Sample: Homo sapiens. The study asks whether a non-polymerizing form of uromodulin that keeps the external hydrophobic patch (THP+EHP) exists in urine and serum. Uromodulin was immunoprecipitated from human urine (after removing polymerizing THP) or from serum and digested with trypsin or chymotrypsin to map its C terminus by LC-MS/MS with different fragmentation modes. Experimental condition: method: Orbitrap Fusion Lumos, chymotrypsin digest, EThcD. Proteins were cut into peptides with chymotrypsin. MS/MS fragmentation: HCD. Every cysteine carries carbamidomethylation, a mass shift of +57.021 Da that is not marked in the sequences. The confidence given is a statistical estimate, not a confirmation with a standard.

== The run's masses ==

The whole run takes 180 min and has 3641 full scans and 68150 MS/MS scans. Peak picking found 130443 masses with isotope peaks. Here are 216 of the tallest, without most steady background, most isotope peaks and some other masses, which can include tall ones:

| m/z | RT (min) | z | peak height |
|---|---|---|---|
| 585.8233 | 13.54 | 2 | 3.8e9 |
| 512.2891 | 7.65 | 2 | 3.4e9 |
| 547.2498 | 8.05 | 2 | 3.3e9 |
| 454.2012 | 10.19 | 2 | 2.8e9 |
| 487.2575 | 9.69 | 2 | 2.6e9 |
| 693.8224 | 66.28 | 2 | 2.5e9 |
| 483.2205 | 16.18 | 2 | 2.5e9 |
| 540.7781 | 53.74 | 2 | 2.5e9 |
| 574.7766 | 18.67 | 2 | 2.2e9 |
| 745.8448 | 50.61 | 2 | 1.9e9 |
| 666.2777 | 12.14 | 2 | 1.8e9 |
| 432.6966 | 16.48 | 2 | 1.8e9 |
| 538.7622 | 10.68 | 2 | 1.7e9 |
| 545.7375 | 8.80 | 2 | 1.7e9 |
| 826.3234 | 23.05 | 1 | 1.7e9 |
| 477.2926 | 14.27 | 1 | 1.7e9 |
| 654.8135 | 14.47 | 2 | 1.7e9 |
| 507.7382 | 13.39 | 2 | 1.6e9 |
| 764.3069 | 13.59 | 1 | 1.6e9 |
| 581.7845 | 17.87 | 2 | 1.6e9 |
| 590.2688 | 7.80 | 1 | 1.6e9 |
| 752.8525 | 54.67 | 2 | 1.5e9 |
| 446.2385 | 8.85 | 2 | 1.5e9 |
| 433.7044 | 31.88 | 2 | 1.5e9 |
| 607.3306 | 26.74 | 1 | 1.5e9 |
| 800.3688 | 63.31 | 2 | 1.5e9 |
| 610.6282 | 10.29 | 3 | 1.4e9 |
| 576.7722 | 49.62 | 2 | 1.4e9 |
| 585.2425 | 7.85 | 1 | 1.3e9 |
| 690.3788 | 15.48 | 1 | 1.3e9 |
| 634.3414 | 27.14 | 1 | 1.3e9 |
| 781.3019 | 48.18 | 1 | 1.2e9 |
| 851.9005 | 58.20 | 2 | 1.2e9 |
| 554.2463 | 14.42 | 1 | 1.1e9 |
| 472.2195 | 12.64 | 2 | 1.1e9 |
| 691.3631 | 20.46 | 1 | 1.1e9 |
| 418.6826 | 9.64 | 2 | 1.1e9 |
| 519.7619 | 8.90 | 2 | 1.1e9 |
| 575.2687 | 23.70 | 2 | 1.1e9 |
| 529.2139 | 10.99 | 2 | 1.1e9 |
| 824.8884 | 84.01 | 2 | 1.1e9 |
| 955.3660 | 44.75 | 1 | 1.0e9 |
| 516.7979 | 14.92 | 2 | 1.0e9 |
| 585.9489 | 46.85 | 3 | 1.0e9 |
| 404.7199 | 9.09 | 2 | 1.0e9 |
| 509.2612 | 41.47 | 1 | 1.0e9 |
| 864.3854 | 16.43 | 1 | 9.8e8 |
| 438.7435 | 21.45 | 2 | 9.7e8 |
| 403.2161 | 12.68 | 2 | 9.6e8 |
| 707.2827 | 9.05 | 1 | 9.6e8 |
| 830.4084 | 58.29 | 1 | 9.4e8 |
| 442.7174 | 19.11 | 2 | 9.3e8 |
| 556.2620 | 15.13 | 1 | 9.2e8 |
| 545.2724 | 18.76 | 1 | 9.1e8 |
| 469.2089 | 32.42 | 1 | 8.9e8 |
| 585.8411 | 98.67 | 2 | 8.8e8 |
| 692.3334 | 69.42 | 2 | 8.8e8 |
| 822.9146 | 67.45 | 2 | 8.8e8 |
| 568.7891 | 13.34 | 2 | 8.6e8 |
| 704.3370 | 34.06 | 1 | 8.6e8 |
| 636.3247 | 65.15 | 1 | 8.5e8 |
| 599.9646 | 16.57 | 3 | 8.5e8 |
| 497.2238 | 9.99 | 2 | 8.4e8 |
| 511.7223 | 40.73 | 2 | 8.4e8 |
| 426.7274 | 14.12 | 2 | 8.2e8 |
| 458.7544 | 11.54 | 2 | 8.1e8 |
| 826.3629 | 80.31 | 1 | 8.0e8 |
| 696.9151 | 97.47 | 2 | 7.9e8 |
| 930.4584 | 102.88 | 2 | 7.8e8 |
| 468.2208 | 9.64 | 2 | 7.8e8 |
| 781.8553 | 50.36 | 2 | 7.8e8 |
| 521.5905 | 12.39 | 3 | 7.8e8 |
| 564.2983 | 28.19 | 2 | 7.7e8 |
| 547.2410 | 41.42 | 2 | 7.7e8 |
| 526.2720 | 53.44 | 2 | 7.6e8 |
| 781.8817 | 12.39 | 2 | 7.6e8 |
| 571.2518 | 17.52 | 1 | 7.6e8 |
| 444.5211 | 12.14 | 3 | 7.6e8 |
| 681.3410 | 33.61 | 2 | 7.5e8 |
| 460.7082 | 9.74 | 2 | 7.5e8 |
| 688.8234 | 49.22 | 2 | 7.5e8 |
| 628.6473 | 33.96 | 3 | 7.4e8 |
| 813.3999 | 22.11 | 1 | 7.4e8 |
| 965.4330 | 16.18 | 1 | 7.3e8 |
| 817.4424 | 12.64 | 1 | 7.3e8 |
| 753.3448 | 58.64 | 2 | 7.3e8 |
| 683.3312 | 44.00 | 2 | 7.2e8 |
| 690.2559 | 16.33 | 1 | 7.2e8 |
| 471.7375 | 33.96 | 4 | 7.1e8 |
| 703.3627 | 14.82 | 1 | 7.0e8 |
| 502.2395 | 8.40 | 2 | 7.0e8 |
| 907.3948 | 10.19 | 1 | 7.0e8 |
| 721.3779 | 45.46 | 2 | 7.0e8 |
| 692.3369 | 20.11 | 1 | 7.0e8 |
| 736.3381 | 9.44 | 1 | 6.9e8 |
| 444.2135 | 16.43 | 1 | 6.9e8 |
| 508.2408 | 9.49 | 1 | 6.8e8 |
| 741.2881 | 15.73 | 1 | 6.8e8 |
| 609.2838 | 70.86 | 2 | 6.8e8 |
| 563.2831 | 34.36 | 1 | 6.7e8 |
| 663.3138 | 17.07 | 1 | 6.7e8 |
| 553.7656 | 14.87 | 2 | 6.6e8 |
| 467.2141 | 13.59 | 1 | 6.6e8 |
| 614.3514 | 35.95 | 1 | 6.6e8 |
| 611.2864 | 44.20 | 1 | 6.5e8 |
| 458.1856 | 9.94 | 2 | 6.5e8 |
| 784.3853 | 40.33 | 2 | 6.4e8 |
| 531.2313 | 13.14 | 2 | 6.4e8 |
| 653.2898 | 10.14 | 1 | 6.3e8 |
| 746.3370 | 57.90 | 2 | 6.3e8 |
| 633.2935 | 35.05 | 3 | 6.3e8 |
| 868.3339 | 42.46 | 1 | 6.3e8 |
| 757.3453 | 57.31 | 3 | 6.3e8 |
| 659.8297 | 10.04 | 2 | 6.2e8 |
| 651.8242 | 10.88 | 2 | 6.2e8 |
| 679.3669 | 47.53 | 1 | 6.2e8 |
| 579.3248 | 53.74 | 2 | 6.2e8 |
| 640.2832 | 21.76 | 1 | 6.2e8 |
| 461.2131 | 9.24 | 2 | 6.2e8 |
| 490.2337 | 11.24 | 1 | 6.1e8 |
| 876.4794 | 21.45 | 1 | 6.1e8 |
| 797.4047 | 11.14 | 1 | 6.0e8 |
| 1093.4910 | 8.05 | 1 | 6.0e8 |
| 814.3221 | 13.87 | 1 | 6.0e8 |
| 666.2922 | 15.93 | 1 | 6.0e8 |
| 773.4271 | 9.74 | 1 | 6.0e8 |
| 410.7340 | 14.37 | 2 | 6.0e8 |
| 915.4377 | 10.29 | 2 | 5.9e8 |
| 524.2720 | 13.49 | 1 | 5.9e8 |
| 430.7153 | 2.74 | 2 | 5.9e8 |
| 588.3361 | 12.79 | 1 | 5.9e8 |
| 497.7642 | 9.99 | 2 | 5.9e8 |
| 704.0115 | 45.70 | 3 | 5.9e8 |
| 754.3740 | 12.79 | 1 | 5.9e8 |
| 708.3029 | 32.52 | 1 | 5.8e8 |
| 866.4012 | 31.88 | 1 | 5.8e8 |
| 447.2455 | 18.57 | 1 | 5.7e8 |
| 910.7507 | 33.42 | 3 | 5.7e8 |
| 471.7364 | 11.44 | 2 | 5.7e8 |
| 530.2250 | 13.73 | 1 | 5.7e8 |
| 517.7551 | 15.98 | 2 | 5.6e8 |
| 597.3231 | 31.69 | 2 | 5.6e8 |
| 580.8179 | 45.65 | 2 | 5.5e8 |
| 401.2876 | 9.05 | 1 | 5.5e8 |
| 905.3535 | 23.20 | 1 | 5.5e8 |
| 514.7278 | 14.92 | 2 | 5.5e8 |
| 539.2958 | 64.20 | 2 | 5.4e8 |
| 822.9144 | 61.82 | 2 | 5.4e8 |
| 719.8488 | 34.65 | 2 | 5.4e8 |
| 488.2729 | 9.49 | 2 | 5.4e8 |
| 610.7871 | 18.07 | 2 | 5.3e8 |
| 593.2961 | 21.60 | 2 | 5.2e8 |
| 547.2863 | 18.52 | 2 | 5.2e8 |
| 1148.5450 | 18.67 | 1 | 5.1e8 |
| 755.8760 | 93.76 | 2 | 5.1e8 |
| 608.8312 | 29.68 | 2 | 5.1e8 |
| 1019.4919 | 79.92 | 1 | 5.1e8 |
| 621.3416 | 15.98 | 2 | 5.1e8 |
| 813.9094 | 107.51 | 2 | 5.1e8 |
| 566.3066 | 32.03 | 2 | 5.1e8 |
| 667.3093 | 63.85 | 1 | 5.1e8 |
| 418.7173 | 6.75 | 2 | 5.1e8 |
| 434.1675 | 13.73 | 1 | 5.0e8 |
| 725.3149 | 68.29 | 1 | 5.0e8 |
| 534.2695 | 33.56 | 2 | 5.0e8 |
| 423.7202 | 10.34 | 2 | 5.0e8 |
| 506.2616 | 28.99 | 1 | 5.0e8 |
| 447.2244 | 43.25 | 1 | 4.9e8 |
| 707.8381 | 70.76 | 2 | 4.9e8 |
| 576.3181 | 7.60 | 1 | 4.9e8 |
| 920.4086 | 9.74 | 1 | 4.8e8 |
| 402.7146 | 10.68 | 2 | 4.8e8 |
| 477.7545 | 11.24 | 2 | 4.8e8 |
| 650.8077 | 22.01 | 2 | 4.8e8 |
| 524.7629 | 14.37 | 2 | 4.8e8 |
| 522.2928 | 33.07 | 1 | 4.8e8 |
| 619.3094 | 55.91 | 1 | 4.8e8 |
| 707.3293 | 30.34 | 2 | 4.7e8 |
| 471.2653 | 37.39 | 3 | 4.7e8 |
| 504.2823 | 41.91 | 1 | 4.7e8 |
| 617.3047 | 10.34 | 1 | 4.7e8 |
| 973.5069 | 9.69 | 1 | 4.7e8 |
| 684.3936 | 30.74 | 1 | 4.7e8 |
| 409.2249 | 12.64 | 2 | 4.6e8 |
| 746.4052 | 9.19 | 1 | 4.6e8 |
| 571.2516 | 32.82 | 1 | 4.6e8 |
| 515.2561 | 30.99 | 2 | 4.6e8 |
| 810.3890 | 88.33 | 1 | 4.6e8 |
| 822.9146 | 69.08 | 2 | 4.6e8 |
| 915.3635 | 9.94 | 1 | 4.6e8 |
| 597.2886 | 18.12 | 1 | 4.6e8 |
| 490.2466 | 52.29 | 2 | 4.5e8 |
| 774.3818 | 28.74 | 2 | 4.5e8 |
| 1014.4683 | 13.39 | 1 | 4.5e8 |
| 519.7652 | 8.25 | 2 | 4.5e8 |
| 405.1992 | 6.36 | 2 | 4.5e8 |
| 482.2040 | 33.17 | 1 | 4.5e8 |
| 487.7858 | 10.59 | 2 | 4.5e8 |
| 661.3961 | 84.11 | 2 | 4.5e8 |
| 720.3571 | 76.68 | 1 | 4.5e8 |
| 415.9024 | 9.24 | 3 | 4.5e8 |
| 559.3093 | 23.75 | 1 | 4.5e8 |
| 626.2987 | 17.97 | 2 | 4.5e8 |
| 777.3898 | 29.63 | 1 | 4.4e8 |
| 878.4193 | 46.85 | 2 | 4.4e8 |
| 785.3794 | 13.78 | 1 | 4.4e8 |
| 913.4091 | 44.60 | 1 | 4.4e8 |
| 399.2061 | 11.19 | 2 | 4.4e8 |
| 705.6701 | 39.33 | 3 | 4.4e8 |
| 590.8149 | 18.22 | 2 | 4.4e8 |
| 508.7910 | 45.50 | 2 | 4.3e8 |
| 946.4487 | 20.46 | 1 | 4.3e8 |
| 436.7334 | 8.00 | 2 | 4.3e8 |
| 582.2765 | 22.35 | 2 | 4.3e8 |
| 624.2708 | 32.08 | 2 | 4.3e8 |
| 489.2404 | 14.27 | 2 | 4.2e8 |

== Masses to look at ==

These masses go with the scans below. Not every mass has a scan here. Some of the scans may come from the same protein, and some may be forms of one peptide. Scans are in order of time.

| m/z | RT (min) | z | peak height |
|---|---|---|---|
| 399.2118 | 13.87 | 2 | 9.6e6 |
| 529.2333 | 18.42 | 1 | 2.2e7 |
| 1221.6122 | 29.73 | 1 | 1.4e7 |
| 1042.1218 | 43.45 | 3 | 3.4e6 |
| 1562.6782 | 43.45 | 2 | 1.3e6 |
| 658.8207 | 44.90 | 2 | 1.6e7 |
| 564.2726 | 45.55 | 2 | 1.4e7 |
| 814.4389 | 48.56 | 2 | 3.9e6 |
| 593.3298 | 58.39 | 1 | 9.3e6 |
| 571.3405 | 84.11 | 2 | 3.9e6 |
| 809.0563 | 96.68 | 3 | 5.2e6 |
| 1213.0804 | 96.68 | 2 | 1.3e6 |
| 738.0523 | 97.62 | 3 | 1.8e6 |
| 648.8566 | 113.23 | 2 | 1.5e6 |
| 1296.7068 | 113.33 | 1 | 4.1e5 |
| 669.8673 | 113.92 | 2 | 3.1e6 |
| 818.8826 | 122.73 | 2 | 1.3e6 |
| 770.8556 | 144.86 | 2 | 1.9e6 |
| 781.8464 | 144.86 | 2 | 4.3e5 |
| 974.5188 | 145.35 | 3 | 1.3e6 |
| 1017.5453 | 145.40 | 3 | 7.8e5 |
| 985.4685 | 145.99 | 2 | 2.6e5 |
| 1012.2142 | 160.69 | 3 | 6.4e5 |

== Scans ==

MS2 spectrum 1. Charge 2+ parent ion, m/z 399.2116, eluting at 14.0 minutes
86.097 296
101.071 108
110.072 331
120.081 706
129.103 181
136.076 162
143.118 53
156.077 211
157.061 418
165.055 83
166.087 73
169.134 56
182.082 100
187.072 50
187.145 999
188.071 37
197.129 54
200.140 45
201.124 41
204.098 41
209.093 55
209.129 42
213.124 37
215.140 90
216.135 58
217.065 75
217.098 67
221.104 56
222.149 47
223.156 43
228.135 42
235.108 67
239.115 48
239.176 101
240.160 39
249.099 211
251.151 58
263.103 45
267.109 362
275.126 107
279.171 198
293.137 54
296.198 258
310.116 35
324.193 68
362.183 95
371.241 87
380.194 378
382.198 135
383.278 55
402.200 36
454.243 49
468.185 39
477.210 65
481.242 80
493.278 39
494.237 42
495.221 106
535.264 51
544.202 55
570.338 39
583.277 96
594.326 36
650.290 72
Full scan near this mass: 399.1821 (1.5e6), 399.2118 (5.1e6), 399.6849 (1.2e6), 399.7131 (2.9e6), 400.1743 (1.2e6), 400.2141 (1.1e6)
Explained peaks: 204.098: y2, 454.243: y4, 215.140: b2, 481.242: b4, 594.326: b5, 187.072: y2-17, 197.129: b2-18, 187.145: a2, 362.183: int LEH-18, 380.194: int LEH, 493.278: int LEHI, 494.237: int EHIN, 86.097: immonium L/I, 110.072: immonium H
Possible identities:
* TLEHINA (confidence 0.30)
* other (confidence 0.70)
From: Phosphatidylcholine-sterol acyltransferase (LCAT, P04180), if the peptide is right

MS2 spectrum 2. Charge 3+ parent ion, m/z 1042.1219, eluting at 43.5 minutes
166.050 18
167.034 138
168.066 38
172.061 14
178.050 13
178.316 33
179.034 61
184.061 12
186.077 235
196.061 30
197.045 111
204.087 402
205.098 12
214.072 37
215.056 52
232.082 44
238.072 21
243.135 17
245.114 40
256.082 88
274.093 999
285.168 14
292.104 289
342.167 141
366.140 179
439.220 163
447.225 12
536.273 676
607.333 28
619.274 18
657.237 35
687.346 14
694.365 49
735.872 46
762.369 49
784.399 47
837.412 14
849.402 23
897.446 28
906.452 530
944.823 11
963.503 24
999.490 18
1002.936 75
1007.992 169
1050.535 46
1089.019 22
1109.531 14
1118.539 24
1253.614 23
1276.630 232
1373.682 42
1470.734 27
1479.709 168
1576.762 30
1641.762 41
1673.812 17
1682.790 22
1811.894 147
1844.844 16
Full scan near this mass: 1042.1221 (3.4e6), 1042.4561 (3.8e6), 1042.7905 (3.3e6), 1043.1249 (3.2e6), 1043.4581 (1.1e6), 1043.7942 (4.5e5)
Explained peaks: 245.114: y2, 342.167: y3, 439.220: y4, 536.273: y5, 762.369: y7, 849.402: y8, 1118.539: y11, 285.168: b2, 607.333: b6, 694.365: b7, 963.503: b10, 1050.535: b11, 1276.630: b13, 1373.682: b14, 687.346: b14^2, 1470.734: b15, 735.872: b15^2, 784.399: b16^2, 168.066: HexNAc-2H2O, 186.077: HexNAc-H2O, 204.087: HexNAc, 274.093: NeuAc-H2O, 292.104: NeuAc, 366.140: HexHexNAc, 657.237: HexHexNAcNeuAc, 906.452: Y0^2, 1007.992: Y1^2, 1811.894: Y0
Possible identities:
* RQGPPASPTASPEPPPPE and O-linked sugar of composition HexNAc2Hex2NeuAc2 (+1312.455 Da), position not fixed by the fragments (confidence 0.90)
From: Phosphatidylcholine-sterol acyltransferase (LCAT, P04180)

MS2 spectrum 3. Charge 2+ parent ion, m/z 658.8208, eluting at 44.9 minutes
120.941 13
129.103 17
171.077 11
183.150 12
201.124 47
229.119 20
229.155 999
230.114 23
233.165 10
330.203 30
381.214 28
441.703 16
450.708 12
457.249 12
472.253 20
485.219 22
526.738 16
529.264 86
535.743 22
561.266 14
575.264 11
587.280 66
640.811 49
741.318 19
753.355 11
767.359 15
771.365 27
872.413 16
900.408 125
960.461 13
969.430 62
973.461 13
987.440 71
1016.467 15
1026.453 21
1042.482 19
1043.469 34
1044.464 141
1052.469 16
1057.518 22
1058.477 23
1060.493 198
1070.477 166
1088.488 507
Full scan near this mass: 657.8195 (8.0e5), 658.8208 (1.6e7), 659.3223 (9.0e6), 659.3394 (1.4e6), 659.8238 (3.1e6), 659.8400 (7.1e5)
Explained peaks: 229.155: y2, 330.203: y3, 229.119: b2, 472.253: b4, 587.280: b5, 771.365: b7, 900.408: b8, 450.708: b8^2, 987.440: b9, 1088.488: b10, 753.355: b7-18, 441.703: b8-18^2, 969.430: b9-18, 485.219: b9-18^2, 1070.477: b10-18, 535.743: b10-18^2, 201.124: a2, 872.413: a8, 1060.493: a10
Possible identities:
* DLSRDPSESTPL (confidence 0.99)
From: Arylsulfatase F (ARSF, P54793)

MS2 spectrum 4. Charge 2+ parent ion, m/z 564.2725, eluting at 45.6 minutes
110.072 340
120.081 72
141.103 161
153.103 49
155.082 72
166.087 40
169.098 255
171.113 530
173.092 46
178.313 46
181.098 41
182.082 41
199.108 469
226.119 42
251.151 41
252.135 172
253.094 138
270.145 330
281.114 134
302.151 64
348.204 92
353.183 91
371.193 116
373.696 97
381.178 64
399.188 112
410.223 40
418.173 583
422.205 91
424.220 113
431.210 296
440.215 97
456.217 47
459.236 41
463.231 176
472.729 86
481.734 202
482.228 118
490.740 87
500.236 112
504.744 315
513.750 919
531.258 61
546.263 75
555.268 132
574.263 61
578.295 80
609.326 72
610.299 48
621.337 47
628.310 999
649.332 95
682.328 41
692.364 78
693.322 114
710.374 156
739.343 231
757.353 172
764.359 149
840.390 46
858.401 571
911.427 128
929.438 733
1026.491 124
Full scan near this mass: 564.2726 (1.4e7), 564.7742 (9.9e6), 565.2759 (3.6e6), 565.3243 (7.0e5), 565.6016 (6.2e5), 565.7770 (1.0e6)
Explained peaks: 166.087: y1, 281.114: y2, 418.173: y3, 531.258: y4, 628.310: y5, 757.353: y6, 858.401: y7, 929.438: y8, 1026.491: y9, 513.750: y9^2, 199.108: b2, 270.145: b3, 371.193: b4, 500.236: b5, 710.374: b7, 424.220: b8^2, 481.734: b9^2, 610.299: y5-18, 739.343: y6-18, 840.390: y7-18, 911.427: y8-18, 456.217: y8-18^2, 504.744: y9-18^2, 181.098: b2-18, 252.135: b3-18, 353.183: b4-18, 482.228: b5-18, 692.364: b7-18, 472.729: b9-18^2, 171.113: a2, 555.268: parent-18^2, 141.103: int PA-28, 155.082: int AT-18, 169.098: int PA, 173.092: int AT, 251.151: int LH, 253.094: int HD, 348.204: int PLH, 399.188: int PATE, 463.231: int PLHD, 609.326: int PATEPL, 110.072: immonium H, 120.081: immonium F
Possible identities:
* TPATEPLHDF (confidence 0.99)
From: Arylsulfatase F (ARSF, P54793)

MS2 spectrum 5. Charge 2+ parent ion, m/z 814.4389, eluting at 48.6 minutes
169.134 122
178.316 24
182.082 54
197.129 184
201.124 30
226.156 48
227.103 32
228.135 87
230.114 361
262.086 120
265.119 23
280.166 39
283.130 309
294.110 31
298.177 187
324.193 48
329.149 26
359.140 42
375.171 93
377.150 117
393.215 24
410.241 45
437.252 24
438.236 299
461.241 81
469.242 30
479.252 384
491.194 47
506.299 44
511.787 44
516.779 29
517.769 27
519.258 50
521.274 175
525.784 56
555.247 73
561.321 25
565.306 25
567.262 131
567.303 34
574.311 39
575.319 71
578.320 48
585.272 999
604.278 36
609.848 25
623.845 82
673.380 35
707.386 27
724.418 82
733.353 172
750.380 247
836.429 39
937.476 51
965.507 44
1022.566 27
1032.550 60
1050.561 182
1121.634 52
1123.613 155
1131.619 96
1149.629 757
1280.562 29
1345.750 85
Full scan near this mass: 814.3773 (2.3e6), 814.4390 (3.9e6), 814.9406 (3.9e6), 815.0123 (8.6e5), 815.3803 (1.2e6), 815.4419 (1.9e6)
Explained peaks: 182.082: y1, 283.130: y2, 479.252: y4, 578.320: y5, 707.386: b6, 836.429: b7, 937.476: b8, 469.242: b8^2, 1050.561: b9, 525.784: b9^2, 1149.629: b10, 575.319: b10^2, 623.845: b11^2, 1345.750: b12, 673.380: b12^2, 265.119: y2-18, 461.241: y4-18, 561.321: b5-18, 1032.550: b9-18, 516.779: b9-18^2, 1131.619: b10-18, 1022.566: a9, 1121.634: a10, 280.166: int PVT-18, 298.177: int PVT
Possible identities:
* ALKEHQETIVPVTY (confidence 0.99)
From: Arylsulfatase F (ARSF, P54793)

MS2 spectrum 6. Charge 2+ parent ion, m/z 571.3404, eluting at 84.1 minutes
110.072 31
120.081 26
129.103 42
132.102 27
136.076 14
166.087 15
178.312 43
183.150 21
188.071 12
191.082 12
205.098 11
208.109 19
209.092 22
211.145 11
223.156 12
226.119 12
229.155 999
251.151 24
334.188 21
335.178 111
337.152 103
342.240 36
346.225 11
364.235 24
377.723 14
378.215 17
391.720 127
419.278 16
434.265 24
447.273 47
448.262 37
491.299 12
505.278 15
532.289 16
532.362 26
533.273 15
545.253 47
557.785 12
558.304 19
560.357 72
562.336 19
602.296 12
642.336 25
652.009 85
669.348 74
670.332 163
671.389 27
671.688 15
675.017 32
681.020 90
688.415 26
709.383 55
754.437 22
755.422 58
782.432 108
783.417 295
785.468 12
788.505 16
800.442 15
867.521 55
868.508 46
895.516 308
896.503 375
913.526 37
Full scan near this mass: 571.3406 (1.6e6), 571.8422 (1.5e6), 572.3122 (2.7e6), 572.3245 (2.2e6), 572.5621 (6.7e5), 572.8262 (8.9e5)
Explained peaks: 132.102: y1, 229.155: y2, 342.240: y3, 788.505: y7, 226.119: b2, 800.442: b7, 913.526: b8, 211.145: y2-18, 208.109: b2-18, 209.092: b2-17, 337.152: b3-17, 532.289: b5-18, 533.273: b5-17, 669.348: b6-18, 670.332: b6-17, 335.178: b6-18^2, 782.432: b7-18, 783.417: b7-17, 391.720: b7-18^2, 895.516: b8-18, 896.503: b8-17, 448.262: b8-18^2, 562.336: parent-18^2, 223.156: int HL-28, 251.151: int HL, 334.188: int PVH, 364.235: int HLL, 447.273: int PVHL, 560.357: int PVHLL, 110.072: immonium H
Possible identities:
* QPQPVHLLPL (confidence 0.99)
From: Phosphatidylcholine-sterol acyltransferase (LCAT, P04180)

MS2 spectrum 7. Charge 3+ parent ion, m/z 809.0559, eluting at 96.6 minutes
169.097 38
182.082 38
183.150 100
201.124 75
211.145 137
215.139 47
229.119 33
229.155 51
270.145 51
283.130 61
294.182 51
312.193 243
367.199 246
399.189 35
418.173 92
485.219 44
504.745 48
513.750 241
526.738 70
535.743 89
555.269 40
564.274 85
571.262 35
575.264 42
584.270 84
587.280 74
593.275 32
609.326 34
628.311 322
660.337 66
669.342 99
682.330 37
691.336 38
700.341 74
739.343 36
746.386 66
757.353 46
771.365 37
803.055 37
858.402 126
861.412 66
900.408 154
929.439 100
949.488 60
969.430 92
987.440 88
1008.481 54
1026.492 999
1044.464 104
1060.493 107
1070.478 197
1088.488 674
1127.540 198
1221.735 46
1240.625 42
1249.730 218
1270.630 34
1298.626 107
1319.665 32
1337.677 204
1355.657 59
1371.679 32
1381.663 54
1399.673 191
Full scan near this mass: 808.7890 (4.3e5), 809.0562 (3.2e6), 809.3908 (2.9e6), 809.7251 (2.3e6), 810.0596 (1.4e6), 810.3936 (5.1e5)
Relative to scan 3, the neutral mass is about 1108.52 Da heavier. The peaks in common include that scan's b2, b5, b7, b8, b9 and b10. Shifted by that mass: that scan's y2 to 1337.677 (y12 here).
Explained peaks: 418.173: y3, 628.311: y5, 757.353: y6, 858.402: y7, 929.439: y8, 1026.492: y9, 513.750: y9^2, 1127.540: y10, 564.274: y10^2, 1240.625: y11, 1337.677: y12, 669.342: y12^2, 229.119: b2, 587.280: b5, 771.365: b7, 900.408: b8, 987.440: b9, 1088.488: b10, 593.275: b11^2, 1298.626: b12, 1399.673: b13, 700.341: b13^2, 739.343: y6-18, 1008.481: y9-18, 504.745: y9-18^2, 555.269: y10-18^2, 1319.665: y12-18, 660.337: y12-18^2, 969.430: b9-18, 485.219: b9-18^2, 1070.478: b10-18, 535.743: b10-18^2, 584.270: b11-18^2, 1381.663: b13-18, 691.336: b13-18^2, 201.124: a2, 1060.493: a10, 1270.630: a12, 1371.679: a13, 803.055: parent-18^3, 169.097: int PA, 183.150: int PL-28, 211.145: int PL, 215.139: int LT, 270.145: int TPA, 294.182: int TPL-18, 312.193: int TPL, 399.189: int PATE, 609.326: int PATEPL
Possible identities:
* DLSRDPSESTPLTPATEPLHDF (confidence 0.99)
From: Arylsulfatase F (ARSF, P54793)

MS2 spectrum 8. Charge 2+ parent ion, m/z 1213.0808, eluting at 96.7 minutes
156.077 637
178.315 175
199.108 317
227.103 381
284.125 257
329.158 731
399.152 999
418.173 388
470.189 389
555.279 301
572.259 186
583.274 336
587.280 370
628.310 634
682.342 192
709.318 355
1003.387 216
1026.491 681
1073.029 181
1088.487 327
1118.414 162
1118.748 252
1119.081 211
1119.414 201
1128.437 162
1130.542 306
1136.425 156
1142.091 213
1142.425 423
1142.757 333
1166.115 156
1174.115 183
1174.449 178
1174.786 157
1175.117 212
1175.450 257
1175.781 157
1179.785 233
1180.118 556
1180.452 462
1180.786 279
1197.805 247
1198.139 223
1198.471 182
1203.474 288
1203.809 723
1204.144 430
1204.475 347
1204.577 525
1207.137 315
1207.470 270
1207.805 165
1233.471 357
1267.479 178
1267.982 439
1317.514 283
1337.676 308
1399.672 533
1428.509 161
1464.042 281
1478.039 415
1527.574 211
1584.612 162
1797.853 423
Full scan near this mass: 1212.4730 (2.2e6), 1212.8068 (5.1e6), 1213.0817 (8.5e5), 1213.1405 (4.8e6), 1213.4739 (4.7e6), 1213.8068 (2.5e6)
Same neutral mass as scan 7, at another charge and at about the same time. The peaks in common include that scan's b5, b10, b13, y3, y5, y9 and y12.
Explained peaks: 418.173: y3, 628.310: y5, 1026.491: y9, 1337.676: y12, 587.280: b5, 1088.487: b10, 1399.672: b13, 1797.853: b17, 1073.029: b20^2, 1130.542: b21^2, 1204.577: parent-17^2
Possible identities:
* DLSRDPSESTPLTPATEPLHDF (confidence 0.90)
From: Arylsulfatase F (ARSF, P54793)

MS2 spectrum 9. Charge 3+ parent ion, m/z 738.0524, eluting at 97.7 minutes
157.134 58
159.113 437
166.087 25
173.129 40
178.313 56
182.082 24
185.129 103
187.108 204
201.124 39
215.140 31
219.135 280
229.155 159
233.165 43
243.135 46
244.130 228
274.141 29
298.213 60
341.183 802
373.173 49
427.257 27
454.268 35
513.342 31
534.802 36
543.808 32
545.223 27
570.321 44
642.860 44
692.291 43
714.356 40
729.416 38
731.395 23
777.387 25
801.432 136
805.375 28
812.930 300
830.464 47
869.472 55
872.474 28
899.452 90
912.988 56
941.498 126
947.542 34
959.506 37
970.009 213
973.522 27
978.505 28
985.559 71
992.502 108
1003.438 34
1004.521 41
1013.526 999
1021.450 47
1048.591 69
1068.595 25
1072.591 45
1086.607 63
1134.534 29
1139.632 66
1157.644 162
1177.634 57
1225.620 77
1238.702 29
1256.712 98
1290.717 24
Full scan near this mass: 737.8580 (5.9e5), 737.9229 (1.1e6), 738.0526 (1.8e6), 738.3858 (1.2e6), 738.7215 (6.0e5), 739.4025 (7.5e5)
Explained peaks: 229.155: y2, 801.432: y7, 642.860: y11^2, 869.472: y15^2, 912.988: y16^2, 941.498: y17^2, 970.009: y18^2, 1013.526: y19^2, 187.108: b2, 274.141: b3, 812.930: b16^2, 992.502: b19^2, 1004.521: y19-18^2, 159.113: a2, 173.129: int SL-28, 201.124: int SL, 244.130: int VSG
Possible identities:
* SVSGGSLPQDRVIDGRDLMPL (confidence 0.90)
From: Arylsulfatase F (ARSF, P54793)

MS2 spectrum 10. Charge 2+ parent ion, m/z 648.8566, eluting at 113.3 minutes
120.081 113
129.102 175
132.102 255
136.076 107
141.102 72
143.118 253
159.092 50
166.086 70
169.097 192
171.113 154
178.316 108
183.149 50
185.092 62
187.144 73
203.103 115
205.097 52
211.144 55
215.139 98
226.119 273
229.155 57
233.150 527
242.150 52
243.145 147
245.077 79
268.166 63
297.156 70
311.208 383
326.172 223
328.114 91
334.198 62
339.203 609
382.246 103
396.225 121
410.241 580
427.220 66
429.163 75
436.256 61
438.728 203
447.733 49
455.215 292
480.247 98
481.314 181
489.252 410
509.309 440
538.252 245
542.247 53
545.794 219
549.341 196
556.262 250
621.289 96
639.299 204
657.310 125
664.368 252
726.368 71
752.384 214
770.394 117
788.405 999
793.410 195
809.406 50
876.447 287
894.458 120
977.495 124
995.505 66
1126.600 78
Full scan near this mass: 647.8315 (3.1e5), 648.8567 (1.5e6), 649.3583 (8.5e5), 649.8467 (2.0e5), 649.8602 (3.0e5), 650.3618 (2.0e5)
Explained peaks: 132.102: y1, 233.150: y2, 334.198: y3, 788.405: y7, 1126.600: y11, 171.113: b2, 268.166: b3, 339.203: b4, 396.225: b5, 509.309: b6, 215.139: y2-18, 770.394: y7-18, 143.118: a2, 311.208: a4, 481.314: a6, 226.119: int PAG, 242.150: int AGL, 326.172: int PLN(deam), 436.256: int PAGLP, 455.215: int PLN(deam)E, 549.341: int PAGLPL, 556.262: int PLN(deam)ET, 657.310: int PLN(deam)ETT
Possible identities:
* AVPAGLPLN(deam)ETTL (confidence 0.95)
From: Arylsulfatase F (ARSF, P54793)

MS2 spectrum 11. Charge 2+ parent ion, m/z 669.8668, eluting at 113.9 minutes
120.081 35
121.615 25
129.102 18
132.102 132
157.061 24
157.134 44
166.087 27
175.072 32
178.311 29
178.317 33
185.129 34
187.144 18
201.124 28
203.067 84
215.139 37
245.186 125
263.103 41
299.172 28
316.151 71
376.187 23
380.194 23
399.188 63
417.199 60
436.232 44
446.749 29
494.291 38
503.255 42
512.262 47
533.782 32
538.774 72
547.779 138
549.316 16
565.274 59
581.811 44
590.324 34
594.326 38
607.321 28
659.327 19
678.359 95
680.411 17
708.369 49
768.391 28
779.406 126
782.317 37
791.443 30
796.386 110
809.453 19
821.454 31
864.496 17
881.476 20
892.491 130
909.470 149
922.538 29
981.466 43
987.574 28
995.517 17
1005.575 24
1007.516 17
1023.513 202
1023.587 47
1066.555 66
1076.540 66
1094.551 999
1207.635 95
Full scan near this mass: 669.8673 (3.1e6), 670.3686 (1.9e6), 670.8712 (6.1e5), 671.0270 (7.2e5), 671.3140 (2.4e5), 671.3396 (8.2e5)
Explained peaks: 132.102: y1, 245.186: y2, 680.411: y6, 809.453: y7, 922.538: y8, 1023.587: y9, 203.067: b2, 316.151: b3, 417.199: b4, 659.327: b6, 796.386: b7, 909.470: b8, 1023.513: b9, 512.262: b9^2, 1094.551: b10, 547.779: b10^2, 1207.635: b11, 791.443: y7-18, 1005.575: y9-18, 399.188: b4-18, 503.255: b9-18^2, 1076.540: b10-18, 538.774: b10-18^2, 175.072: a2, 768.391: a7, 881.476: a8, 995.517: a9, 1066.555: a10, 157.134: int AI-28, 185.129: int AI, 187.144: int LT-28, 215.139: int LT, 299.172: int INA, 380.194: int LEH, 436.232: int HINA
Possible identities:
* SN(deam)LTLEHINAIL (confidence 0.98)
From: Phosphatidylcholine-sterol acyltransferase (LCAT, P04180)

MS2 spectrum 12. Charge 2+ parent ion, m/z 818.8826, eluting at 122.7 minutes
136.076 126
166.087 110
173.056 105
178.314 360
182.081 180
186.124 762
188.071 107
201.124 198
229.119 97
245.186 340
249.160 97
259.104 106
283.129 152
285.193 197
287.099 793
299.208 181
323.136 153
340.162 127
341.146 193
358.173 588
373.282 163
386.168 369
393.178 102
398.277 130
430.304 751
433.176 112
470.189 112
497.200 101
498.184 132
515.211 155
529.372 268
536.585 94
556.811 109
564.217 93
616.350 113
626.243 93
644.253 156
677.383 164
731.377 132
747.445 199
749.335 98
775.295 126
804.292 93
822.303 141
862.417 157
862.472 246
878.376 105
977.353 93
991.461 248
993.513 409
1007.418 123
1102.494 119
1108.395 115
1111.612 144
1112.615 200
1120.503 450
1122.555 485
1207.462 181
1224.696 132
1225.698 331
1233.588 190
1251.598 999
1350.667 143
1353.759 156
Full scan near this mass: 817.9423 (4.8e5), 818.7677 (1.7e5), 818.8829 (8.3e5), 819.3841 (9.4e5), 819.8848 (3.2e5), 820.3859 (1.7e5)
Explained peaks: 245.186: y2, 373.282: y3, 430.304: y4, 529.372: y5, 747.445: y7, 862.472: y8, 993.513: y9, 1122.555: y10, 1251.598: y11, 1350.667: y12, 173.056: b2, 287.099: b3, 386.168: b4, 515.211: b5, 644.253: b6, 775.295: b7, 977.353: b9, 1108.395: b10, 1207.462: b11, 1233.588: y11-18, 497.200: b5-18, 498.184: b5-17, 626.243: b6-18, 259.104: a3, 358.173: a4, 186.124: int GK, 201.124: int VE-28, 229.119: int VE, 285.193: int VGK, 299.208: int GKI, 398.277: int VGKI, 433.176: int DSMV
Possible identities:
* GDNVEEMDSMVGKIL (confidence 0.99)
From: Arylsulfatase F (ARSF, P54793)

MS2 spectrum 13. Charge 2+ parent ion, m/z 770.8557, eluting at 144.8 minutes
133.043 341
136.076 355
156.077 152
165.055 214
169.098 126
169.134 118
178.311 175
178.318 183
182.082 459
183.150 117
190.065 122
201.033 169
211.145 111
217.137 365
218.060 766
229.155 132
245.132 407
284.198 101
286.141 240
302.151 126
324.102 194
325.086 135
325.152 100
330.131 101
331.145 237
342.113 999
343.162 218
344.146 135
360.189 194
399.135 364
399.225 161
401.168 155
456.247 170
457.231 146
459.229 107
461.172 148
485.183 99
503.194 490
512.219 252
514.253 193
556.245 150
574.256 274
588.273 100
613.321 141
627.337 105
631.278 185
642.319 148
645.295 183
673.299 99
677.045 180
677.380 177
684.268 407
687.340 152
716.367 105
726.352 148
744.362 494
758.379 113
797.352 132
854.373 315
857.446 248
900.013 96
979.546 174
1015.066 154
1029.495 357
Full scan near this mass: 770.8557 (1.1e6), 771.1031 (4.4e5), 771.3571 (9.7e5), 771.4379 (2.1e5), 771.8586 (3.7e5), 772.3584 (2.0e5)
Explained peaks: 182.082: y1, 342.113: y2, 399.135: y3, 512.219: y4, 684.268: y6, 797.352: y7, 854.373: y8, 245.132: b2, 459.229: b4, 574.256: b5, 687.340: b6, 744.362: b7, 857.446: b8, 1029.495: b10, 324.102: y2-18, 556.245: b5-18, 726.352: b7-18, 217.137: a2, 716.367: a7, 190.065: int GC-28, 218.060: int GC, 284.198: int LGI, 286.141: int DLG, 330.131: int VDD, 331.145: int LGC, 343.162: int GIGD, 344.146: int DDL, 399.225: int DLGI, 401.168: int DDLG, 461.172: int MVDD, 133.043: immonium C(cam), 136.076: immonium Y
Possible identities:
* IMVDDLGIGDLGCY (confidence 0.99)
From: Arylsulfatase F (ARSF, P54793)

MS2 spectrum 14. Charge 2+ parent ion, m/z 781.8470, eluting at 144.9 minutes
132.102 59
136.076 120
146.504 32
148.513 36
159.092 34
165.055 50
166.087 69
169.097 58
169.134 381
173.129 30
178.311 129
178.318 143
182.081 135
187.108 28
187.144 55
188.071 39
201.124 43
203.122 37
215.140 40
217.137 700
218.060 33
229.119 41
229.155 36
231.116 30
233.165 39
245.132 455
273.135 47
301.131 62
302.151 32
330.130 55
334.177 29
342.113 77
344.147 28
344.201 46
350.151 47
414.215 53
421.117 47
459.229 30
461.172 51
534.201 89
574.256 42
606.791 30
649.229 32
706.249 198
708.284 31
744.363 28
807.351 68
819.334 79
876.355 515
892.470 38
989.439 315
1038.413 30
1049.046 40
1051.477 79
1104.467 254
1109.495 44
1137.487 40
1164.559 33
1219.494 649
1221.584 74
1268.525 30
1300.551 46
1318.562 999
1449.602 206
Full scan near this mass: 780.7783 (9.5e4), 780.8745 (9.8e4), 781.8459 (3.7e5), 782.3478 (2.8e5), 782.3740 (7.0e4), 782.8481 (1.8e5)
Compared with scan 13, this peptide measures about 21.98 Da heavier. The peaks in common include that scan's b2, b4, b5, b7, y1 and y2. Shifted by that mass: scan 13's b10 to 1051.477, y6 to 706.249, y7 to 819.334, y8 to 876.355.
Explained peaks: 182.081: y1, 342.113: y2, 649.229: y5, 706.249: y6, 819.334: y7, 876.355: y8, 989.439: y9, 1104.467: y10, 1219.494: y11, 1318.562: y12, 1449.602: y13, 245.132: b2, 344.201: b3, 459.229: b4, 574.256: b5, 744.363: b7, 1051.477: b10, 1164.559: b11, 1221.584: b12, 1300.551: y12-18, 217.137: a2, 201.124: int DL-28, 203.122: int MV-28, 218.060: int GC, 229.119: int DL, 231.116: int MV, 330.130: int VDD, 344.147: int DDL, 461.172: int MVDD, 136.076: immonium Y
Possible identities:
* IMVDDLGIGDLGCY, carrying a sodium ion in place of a proton (+21.982 Da) at an undetermined site (confidence 0.90)
From: Arylsulfatase F (ARSF, P54793)

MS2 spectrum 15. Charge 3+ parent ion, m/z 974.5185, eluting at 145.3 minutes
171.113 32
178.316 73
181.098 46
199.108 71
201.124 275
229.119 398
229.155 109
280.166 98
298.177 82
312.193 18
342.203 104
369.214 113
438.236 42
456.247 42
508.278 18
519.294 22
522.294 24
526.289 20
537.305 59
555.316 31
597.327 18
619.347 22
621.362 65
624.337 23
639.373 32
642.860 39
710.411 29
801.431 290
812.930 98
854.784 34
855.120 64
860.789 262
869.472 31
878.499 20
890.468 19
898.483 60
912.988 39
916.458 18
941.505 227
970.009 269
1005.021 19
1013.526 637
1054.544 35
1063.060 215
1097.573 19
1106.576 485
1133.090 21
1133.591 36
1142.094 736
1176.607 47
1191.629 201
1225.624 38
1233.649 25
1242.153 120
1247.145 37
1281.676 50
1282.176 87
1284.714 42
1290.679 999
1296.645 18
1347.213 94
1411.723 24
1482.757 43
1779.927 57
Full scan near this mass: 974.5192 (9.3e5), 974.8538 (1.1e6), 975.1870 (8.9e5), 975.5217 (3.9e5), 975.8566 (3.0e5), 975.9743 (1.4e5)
Against scan 9, this peptide measures about 709.40 Da heavier. Shared peaks include scan 9's y2, y7, y11^2, y15^2, y16^2, y17^2, y18^2 and y19^2. Moved by the same mass, divided by the ion's charge: scan 9's b19^2 to 1347.213 (b26^2 here).
Explained peaks: 229.155: y2, 801.431: y7, 916.458: y8, 1284.714: y11, 642.860: y11^2, 812.930: y14^2, 869.472: y15^2, 912.988: y16^2, 941.505: y17^2, 970.009: y18^2, 1013.526: y19^2, 1063.060: y20^2, 1106.576: y21^2, 1142.094: y22^2, 1191.629: y23^2, 1242.153: y24^2, 1290.679: y25^2, 860.789: y25^3, 898.483: y26^3, 229.119: b2, 342.203: b3, 639.373: b6, 710.411: b7, 1281.676: b25^2, 1347.213: b26^2, 1005.021: y19-17^2, 1054.544: y20-17^2, 1133.090: y22-18^2, 1133.591: y22-17^2, 1233.649: y24-17^2, 1282.176: y25-17^2, 522.294: b5-18, 621.362: b6-18, 878.499: b9-18, 201.124: a2, 171.113: int VA, 181.098: int PT-18, 199.108: int PT, 280.166: int PTV-18, 298.177: int PTV, 312.193: int LPT, 369.214: int PTVA, 456.247: int PTVAS, 555.316: int PTVASV
Possible identities:
* DILPTVASVSGGSLPQDRVIDGRDLMPL (confidence 0.99)
From: Arylsulfatase F (ARSF, P54793)

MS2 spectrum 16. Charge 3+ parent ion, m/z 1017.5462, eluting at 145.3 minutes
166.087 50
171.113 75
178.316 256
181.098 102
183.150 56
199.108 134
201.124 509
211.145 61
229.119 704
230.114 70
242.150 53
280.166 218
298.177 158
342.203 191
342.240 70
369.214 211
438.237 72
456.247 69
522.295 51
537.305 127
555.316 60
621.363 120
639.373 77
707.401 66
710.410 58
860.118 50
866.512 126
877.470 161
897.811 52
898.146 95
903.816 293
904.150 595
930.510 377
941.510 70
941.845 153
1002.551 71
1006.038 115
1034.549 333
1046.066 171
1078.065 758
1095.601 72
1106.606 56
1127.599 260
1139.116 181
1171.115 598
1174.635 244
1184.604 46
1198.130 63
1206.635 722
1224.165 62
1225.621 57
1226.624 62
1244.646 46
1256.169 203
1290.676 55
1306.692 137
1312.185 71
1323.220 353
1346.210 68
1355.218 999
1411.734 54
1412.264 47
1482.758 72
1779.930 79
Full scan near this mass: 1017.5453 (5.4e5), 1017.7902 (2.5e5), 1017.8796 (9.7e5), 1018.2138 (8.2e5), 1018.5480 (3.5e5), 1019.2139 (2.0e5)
Relative to scan 15, the neutral mass is about 129.08 Da heavier. Recurring here: scan 15's b2, b3, b6 and b7. Shifted by that mass, divided by the ion's charge: scan 15's y7 to 930.510 (y8 here), y11^2 to 707.401 (y12^2 here), y14^2 to 877.470 (y15^2 here), y17^2 to 1006.038 (y18^2 here), y18^2 to 1034.549 (y19^2 here).
Explained peaks: 342.240: y3, 930.510: y8, 707.401: y12^2, 877.470: y15^2, 1006.038: y18^2, 1034.549: y19^2, 1078.065: y20^2, 1127.599: y21^2, 1171.115: y22^2, 1206.635: y23^2, 1256.169: y24^2, 1306.692: y25^2, 903.816: y26^3, 941.510: y27^3, 229.119: b2, 342.203: b3, 639.373: b6, 710.410: b7, 866.512: y8-64, 1002.551: y19-64^2, 1046.066: y20-64^2, 1095.601: y21-64^2, 1139.116: y22-64^2, 1174.635: y23-64^2, 1198.130: y23-17^2, 1224.165: y24-64^2, 522.295: b5-18, 621.363: b6-18, 201.124: a2, 171.113: int VA, 181.098: int PT-18, 183.150: int LP-28, 199.108: int PT, 211.145: int LP, 280.166: int PTV-18, 298.177: int PTV, 369.214: int PTVA, 456.247: int PTVAS, 555.316: int PTVASV, 904.150: y26^3 13C, 941.845: y27^3 13C
Possible identities:
* DILPTVASVSGGSLPQDRVIDGRDLM(ox)PLL (confidence 0.98)
From: Arylsulfatase F (ARSF, P54793)

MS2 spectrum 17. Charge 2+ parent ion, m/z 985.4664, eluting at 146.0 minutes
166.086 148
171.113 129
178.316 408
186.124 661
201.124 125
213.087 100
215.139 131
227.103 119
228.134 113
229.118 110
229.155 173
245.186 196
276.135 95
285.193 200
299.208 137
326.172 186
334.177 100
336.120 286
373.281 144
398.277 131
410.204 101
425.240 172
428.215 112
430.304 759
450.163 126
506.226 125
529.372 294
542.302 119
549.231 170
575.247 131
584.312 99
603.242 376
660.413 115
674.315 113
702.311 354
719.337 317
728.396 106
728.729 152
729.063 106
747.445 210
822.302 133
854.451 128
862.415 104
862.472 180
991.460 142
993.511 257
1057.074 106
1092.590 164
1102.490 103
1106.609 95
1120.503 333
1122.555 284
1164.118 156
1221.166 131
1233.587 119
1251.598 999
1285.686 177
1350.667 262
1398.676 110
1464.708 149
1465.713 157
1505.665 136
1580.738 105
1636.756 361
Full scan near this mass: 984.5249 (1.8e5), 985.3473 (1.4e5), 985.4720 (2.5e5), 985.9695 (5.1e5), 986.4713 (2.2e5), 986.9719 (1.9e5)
Compared with scan 12, the neutral mass is about 333.17 Da heavier. Recurring here: scan 12's y4, y5, y7, y8, y9, y10, y11 and y12. Moved by the same mass: that scan's b2 to 506.226 (b5 here), b4 to 719.337 (b7 here).
Explained peaks: 245.186: y2, 373.281: y3, 430.304: y4, 529.372: y5, 660.413: y6, 747.445: y7, 862.472: y8, 993.511: y9, 1122.555: y10, 1251.598: y11, 1350.667: y12, 1464.708: y13, 1636.756: y15, 171.113: b2, 334.177: b3, 506.226: b5, 719.337: b7, 1233.587: y11-18, 603.242: b6-17, 702.311: b7-17, 186.124: int GK, 201.124: int VE-28, 229.118: int VE, 285.193: int VGK, 299.208: int GKI, 336.120: int YGD, 398.277: int VGKI, 450.163: int YGDN, 1465.713: y13 13C
Possible identities:
* GLYGDNVEEMDSMVGKIL (confidence 0.99)
From: Arylsulfatase F (ARSF, P54793)

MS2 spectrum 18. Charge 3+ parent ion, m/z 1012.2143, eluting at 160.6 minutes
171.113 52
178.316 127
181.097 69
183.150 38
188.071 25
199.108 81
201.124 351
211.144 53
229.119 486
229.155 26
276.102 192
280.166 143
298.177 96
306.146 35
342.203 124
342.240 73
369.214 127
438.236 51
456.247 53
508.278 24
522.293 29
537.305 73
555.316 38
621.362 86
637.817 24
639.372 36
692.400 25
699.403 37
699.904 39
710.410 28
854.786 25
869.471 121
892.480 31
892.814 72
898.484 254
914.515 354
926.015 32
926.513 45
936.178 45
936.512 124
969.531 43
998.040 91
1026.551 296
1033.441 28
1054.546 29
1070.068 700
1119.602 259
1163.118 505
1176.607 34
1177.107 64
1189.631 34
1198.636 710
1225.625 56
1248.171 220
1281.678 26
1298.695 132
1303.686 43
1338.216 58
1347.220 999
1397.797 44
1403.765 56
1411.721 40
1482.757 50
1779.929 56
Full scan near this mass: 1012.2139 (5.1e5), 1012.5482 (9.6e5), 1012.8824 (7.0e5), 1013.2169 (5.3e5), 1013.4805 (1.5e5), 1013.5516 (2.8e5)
Relative to scan 16, this peptide measures about 16.00 Da lighter. The peaks in common include that scan's b2, b3, b6, b7 and y3. Moved by the same mass, divided by the ion's charge: that scan's y8 to 914.515, y12^2 to 699.403, y15^2 to 869.471, y18^2 to 998.040, y19^2 to 1026.551.
Explained peaks: 342.240: y3, 914.515: y8, 1397.797: y12, 699.403: y12^2, 869.471: y15^2, 926.015: y16^2, 969.531: y17^2, 998.040: y18^2, 1026.551: y19^2, 1070.068: y20^2, 1119.602: y21^2, 1163.118: y22^2, 1198.636: y23^2, 1248.171: y24^2, 1298.695: y25^2, 898.484: y26^3, 1403.765: y27^2, 936.178: y27^3, 229.119: b2, 342.203: b3, 639.372: b6, 710.410: b7, 1281.678: b25^2, 1189.631: y23-18^2, 522.293: b5-18, 621.362: b6-18, 692.400: b7-18, 201.124: a2, 171.113: int VA, 181.097: int PT-18, 183.150: int LP-28, 199.108: int PT, 211.144: int LP, 280.166: int PTV-18, 298.177: int PTV, 369.214: int PTVA, 456.247: int PTVAS, 555.316: int PTVASV, 699.904: y12^2 13C, 926.513: y16^2 13C, 936.512: y27^3 13C
Possible identities:
* DILPTVASVSGGSLPQDRVIDGRDLMPLL (confidence 0.95)
* DILPTVASVSGGSLPQDVRIDGRDLMPLL (confidence 0.05)
The peaks leave doubt about the order of one residue pair.
From: Arylsulfatase F (ARSF, P54793)

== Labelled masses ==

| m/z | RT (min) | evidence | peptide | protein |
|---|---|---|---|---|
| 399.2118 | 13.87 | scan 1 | TLEHINA (only a guess) | LCAT, if the peptide is right |
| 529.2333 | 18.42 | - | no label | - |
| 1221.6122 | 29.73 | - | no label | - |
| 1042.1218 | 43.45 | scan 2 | RQGPPASPTASPEPPPPE plus O-linked sugar of composition HexNAc2Hex2NeuAc2 (+1312.455 Da), site not determined | LCAT |
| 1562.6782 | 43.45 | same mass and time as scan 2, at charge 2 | RQGPPASPTASPEPPPPE + O-linked sugar of composition HexNAc2Hex2NeuAc2 (+1312.455 Da) (site open) | LCAT |
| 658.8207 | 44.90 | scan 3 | DLSRDPSESTPL | ARSF |
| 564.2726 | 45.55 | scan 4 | TPATEPLHDF | ARSF |
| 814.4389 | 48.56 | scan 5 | ALKEHQETIVPVTY | ARSF |
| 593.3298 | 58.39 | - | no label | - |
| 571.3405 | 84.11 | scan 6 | QPQPVHLLPL | LCAT |
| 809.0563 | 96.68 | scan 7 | DLSRDPSESTPLTPATEPLHDF | ARSF |
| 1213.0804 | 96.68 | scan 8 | DLSRDPSESTPLTPATEPLHDF | ARSF |
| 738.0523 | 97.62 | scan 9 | SVSGGSLPQDRVIDGRDLMPL | ARSF |
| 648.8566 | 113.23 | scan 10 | AVPAGLPLN(deam)ETTL | ARSF |
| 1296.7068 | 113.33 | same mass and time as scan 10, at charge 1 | AVPAGLPLN(deam)ETTL | ARSF |
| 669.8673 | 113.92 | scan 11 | SN(deam)LTLEHINAIL | LCAT |
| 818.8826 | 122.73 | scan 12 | GDNVEEMDSMVGKIL | ARSF |
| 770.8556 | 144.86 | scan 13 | IMVDDLGIGDLGCY | ARSF |
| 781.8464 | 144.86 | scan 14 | IMVDDLGIGDLGCY and a sodium ion in place of a proton (+21.982 Da), position not fixed by the fragments | ARSF |
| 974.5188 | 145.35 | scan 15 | DILPTVASVSGGSLPQDRVIDGRDLMPL | ARSF |
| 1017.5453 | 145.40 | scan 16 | DILPTVASVSGGSLPQDRVIDGRDLM(ox)PLL | ARSF |
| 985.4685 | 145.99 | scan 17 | GLYGDNVEEMDSMVGKIL | ARSF |
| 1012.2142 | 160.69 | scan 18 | DILPTVASVSGGSLPQDRVIDGRDLMPLL | ARSF |

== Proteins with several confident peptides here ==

- Scans 2, 6 and 11: 3 peptides of Phosphatidylcholine-sterol acyltransferase (LCAT, P04180). These scans cover residues 387-396, 407-418 and 423-440 of its 440 residues. Scan 1 may belong here too.
- Scans 3, 4, 5, 7, 8, 9, 10, 12, 13, 14, 15, 16, 17 and 18: 11 peptides of Arylsulfatase F (ARSF, P54793). These scans cover residues 35-48, 109-121, 309-326, 405-433, 508-529 and 537-550 of its 590 residues.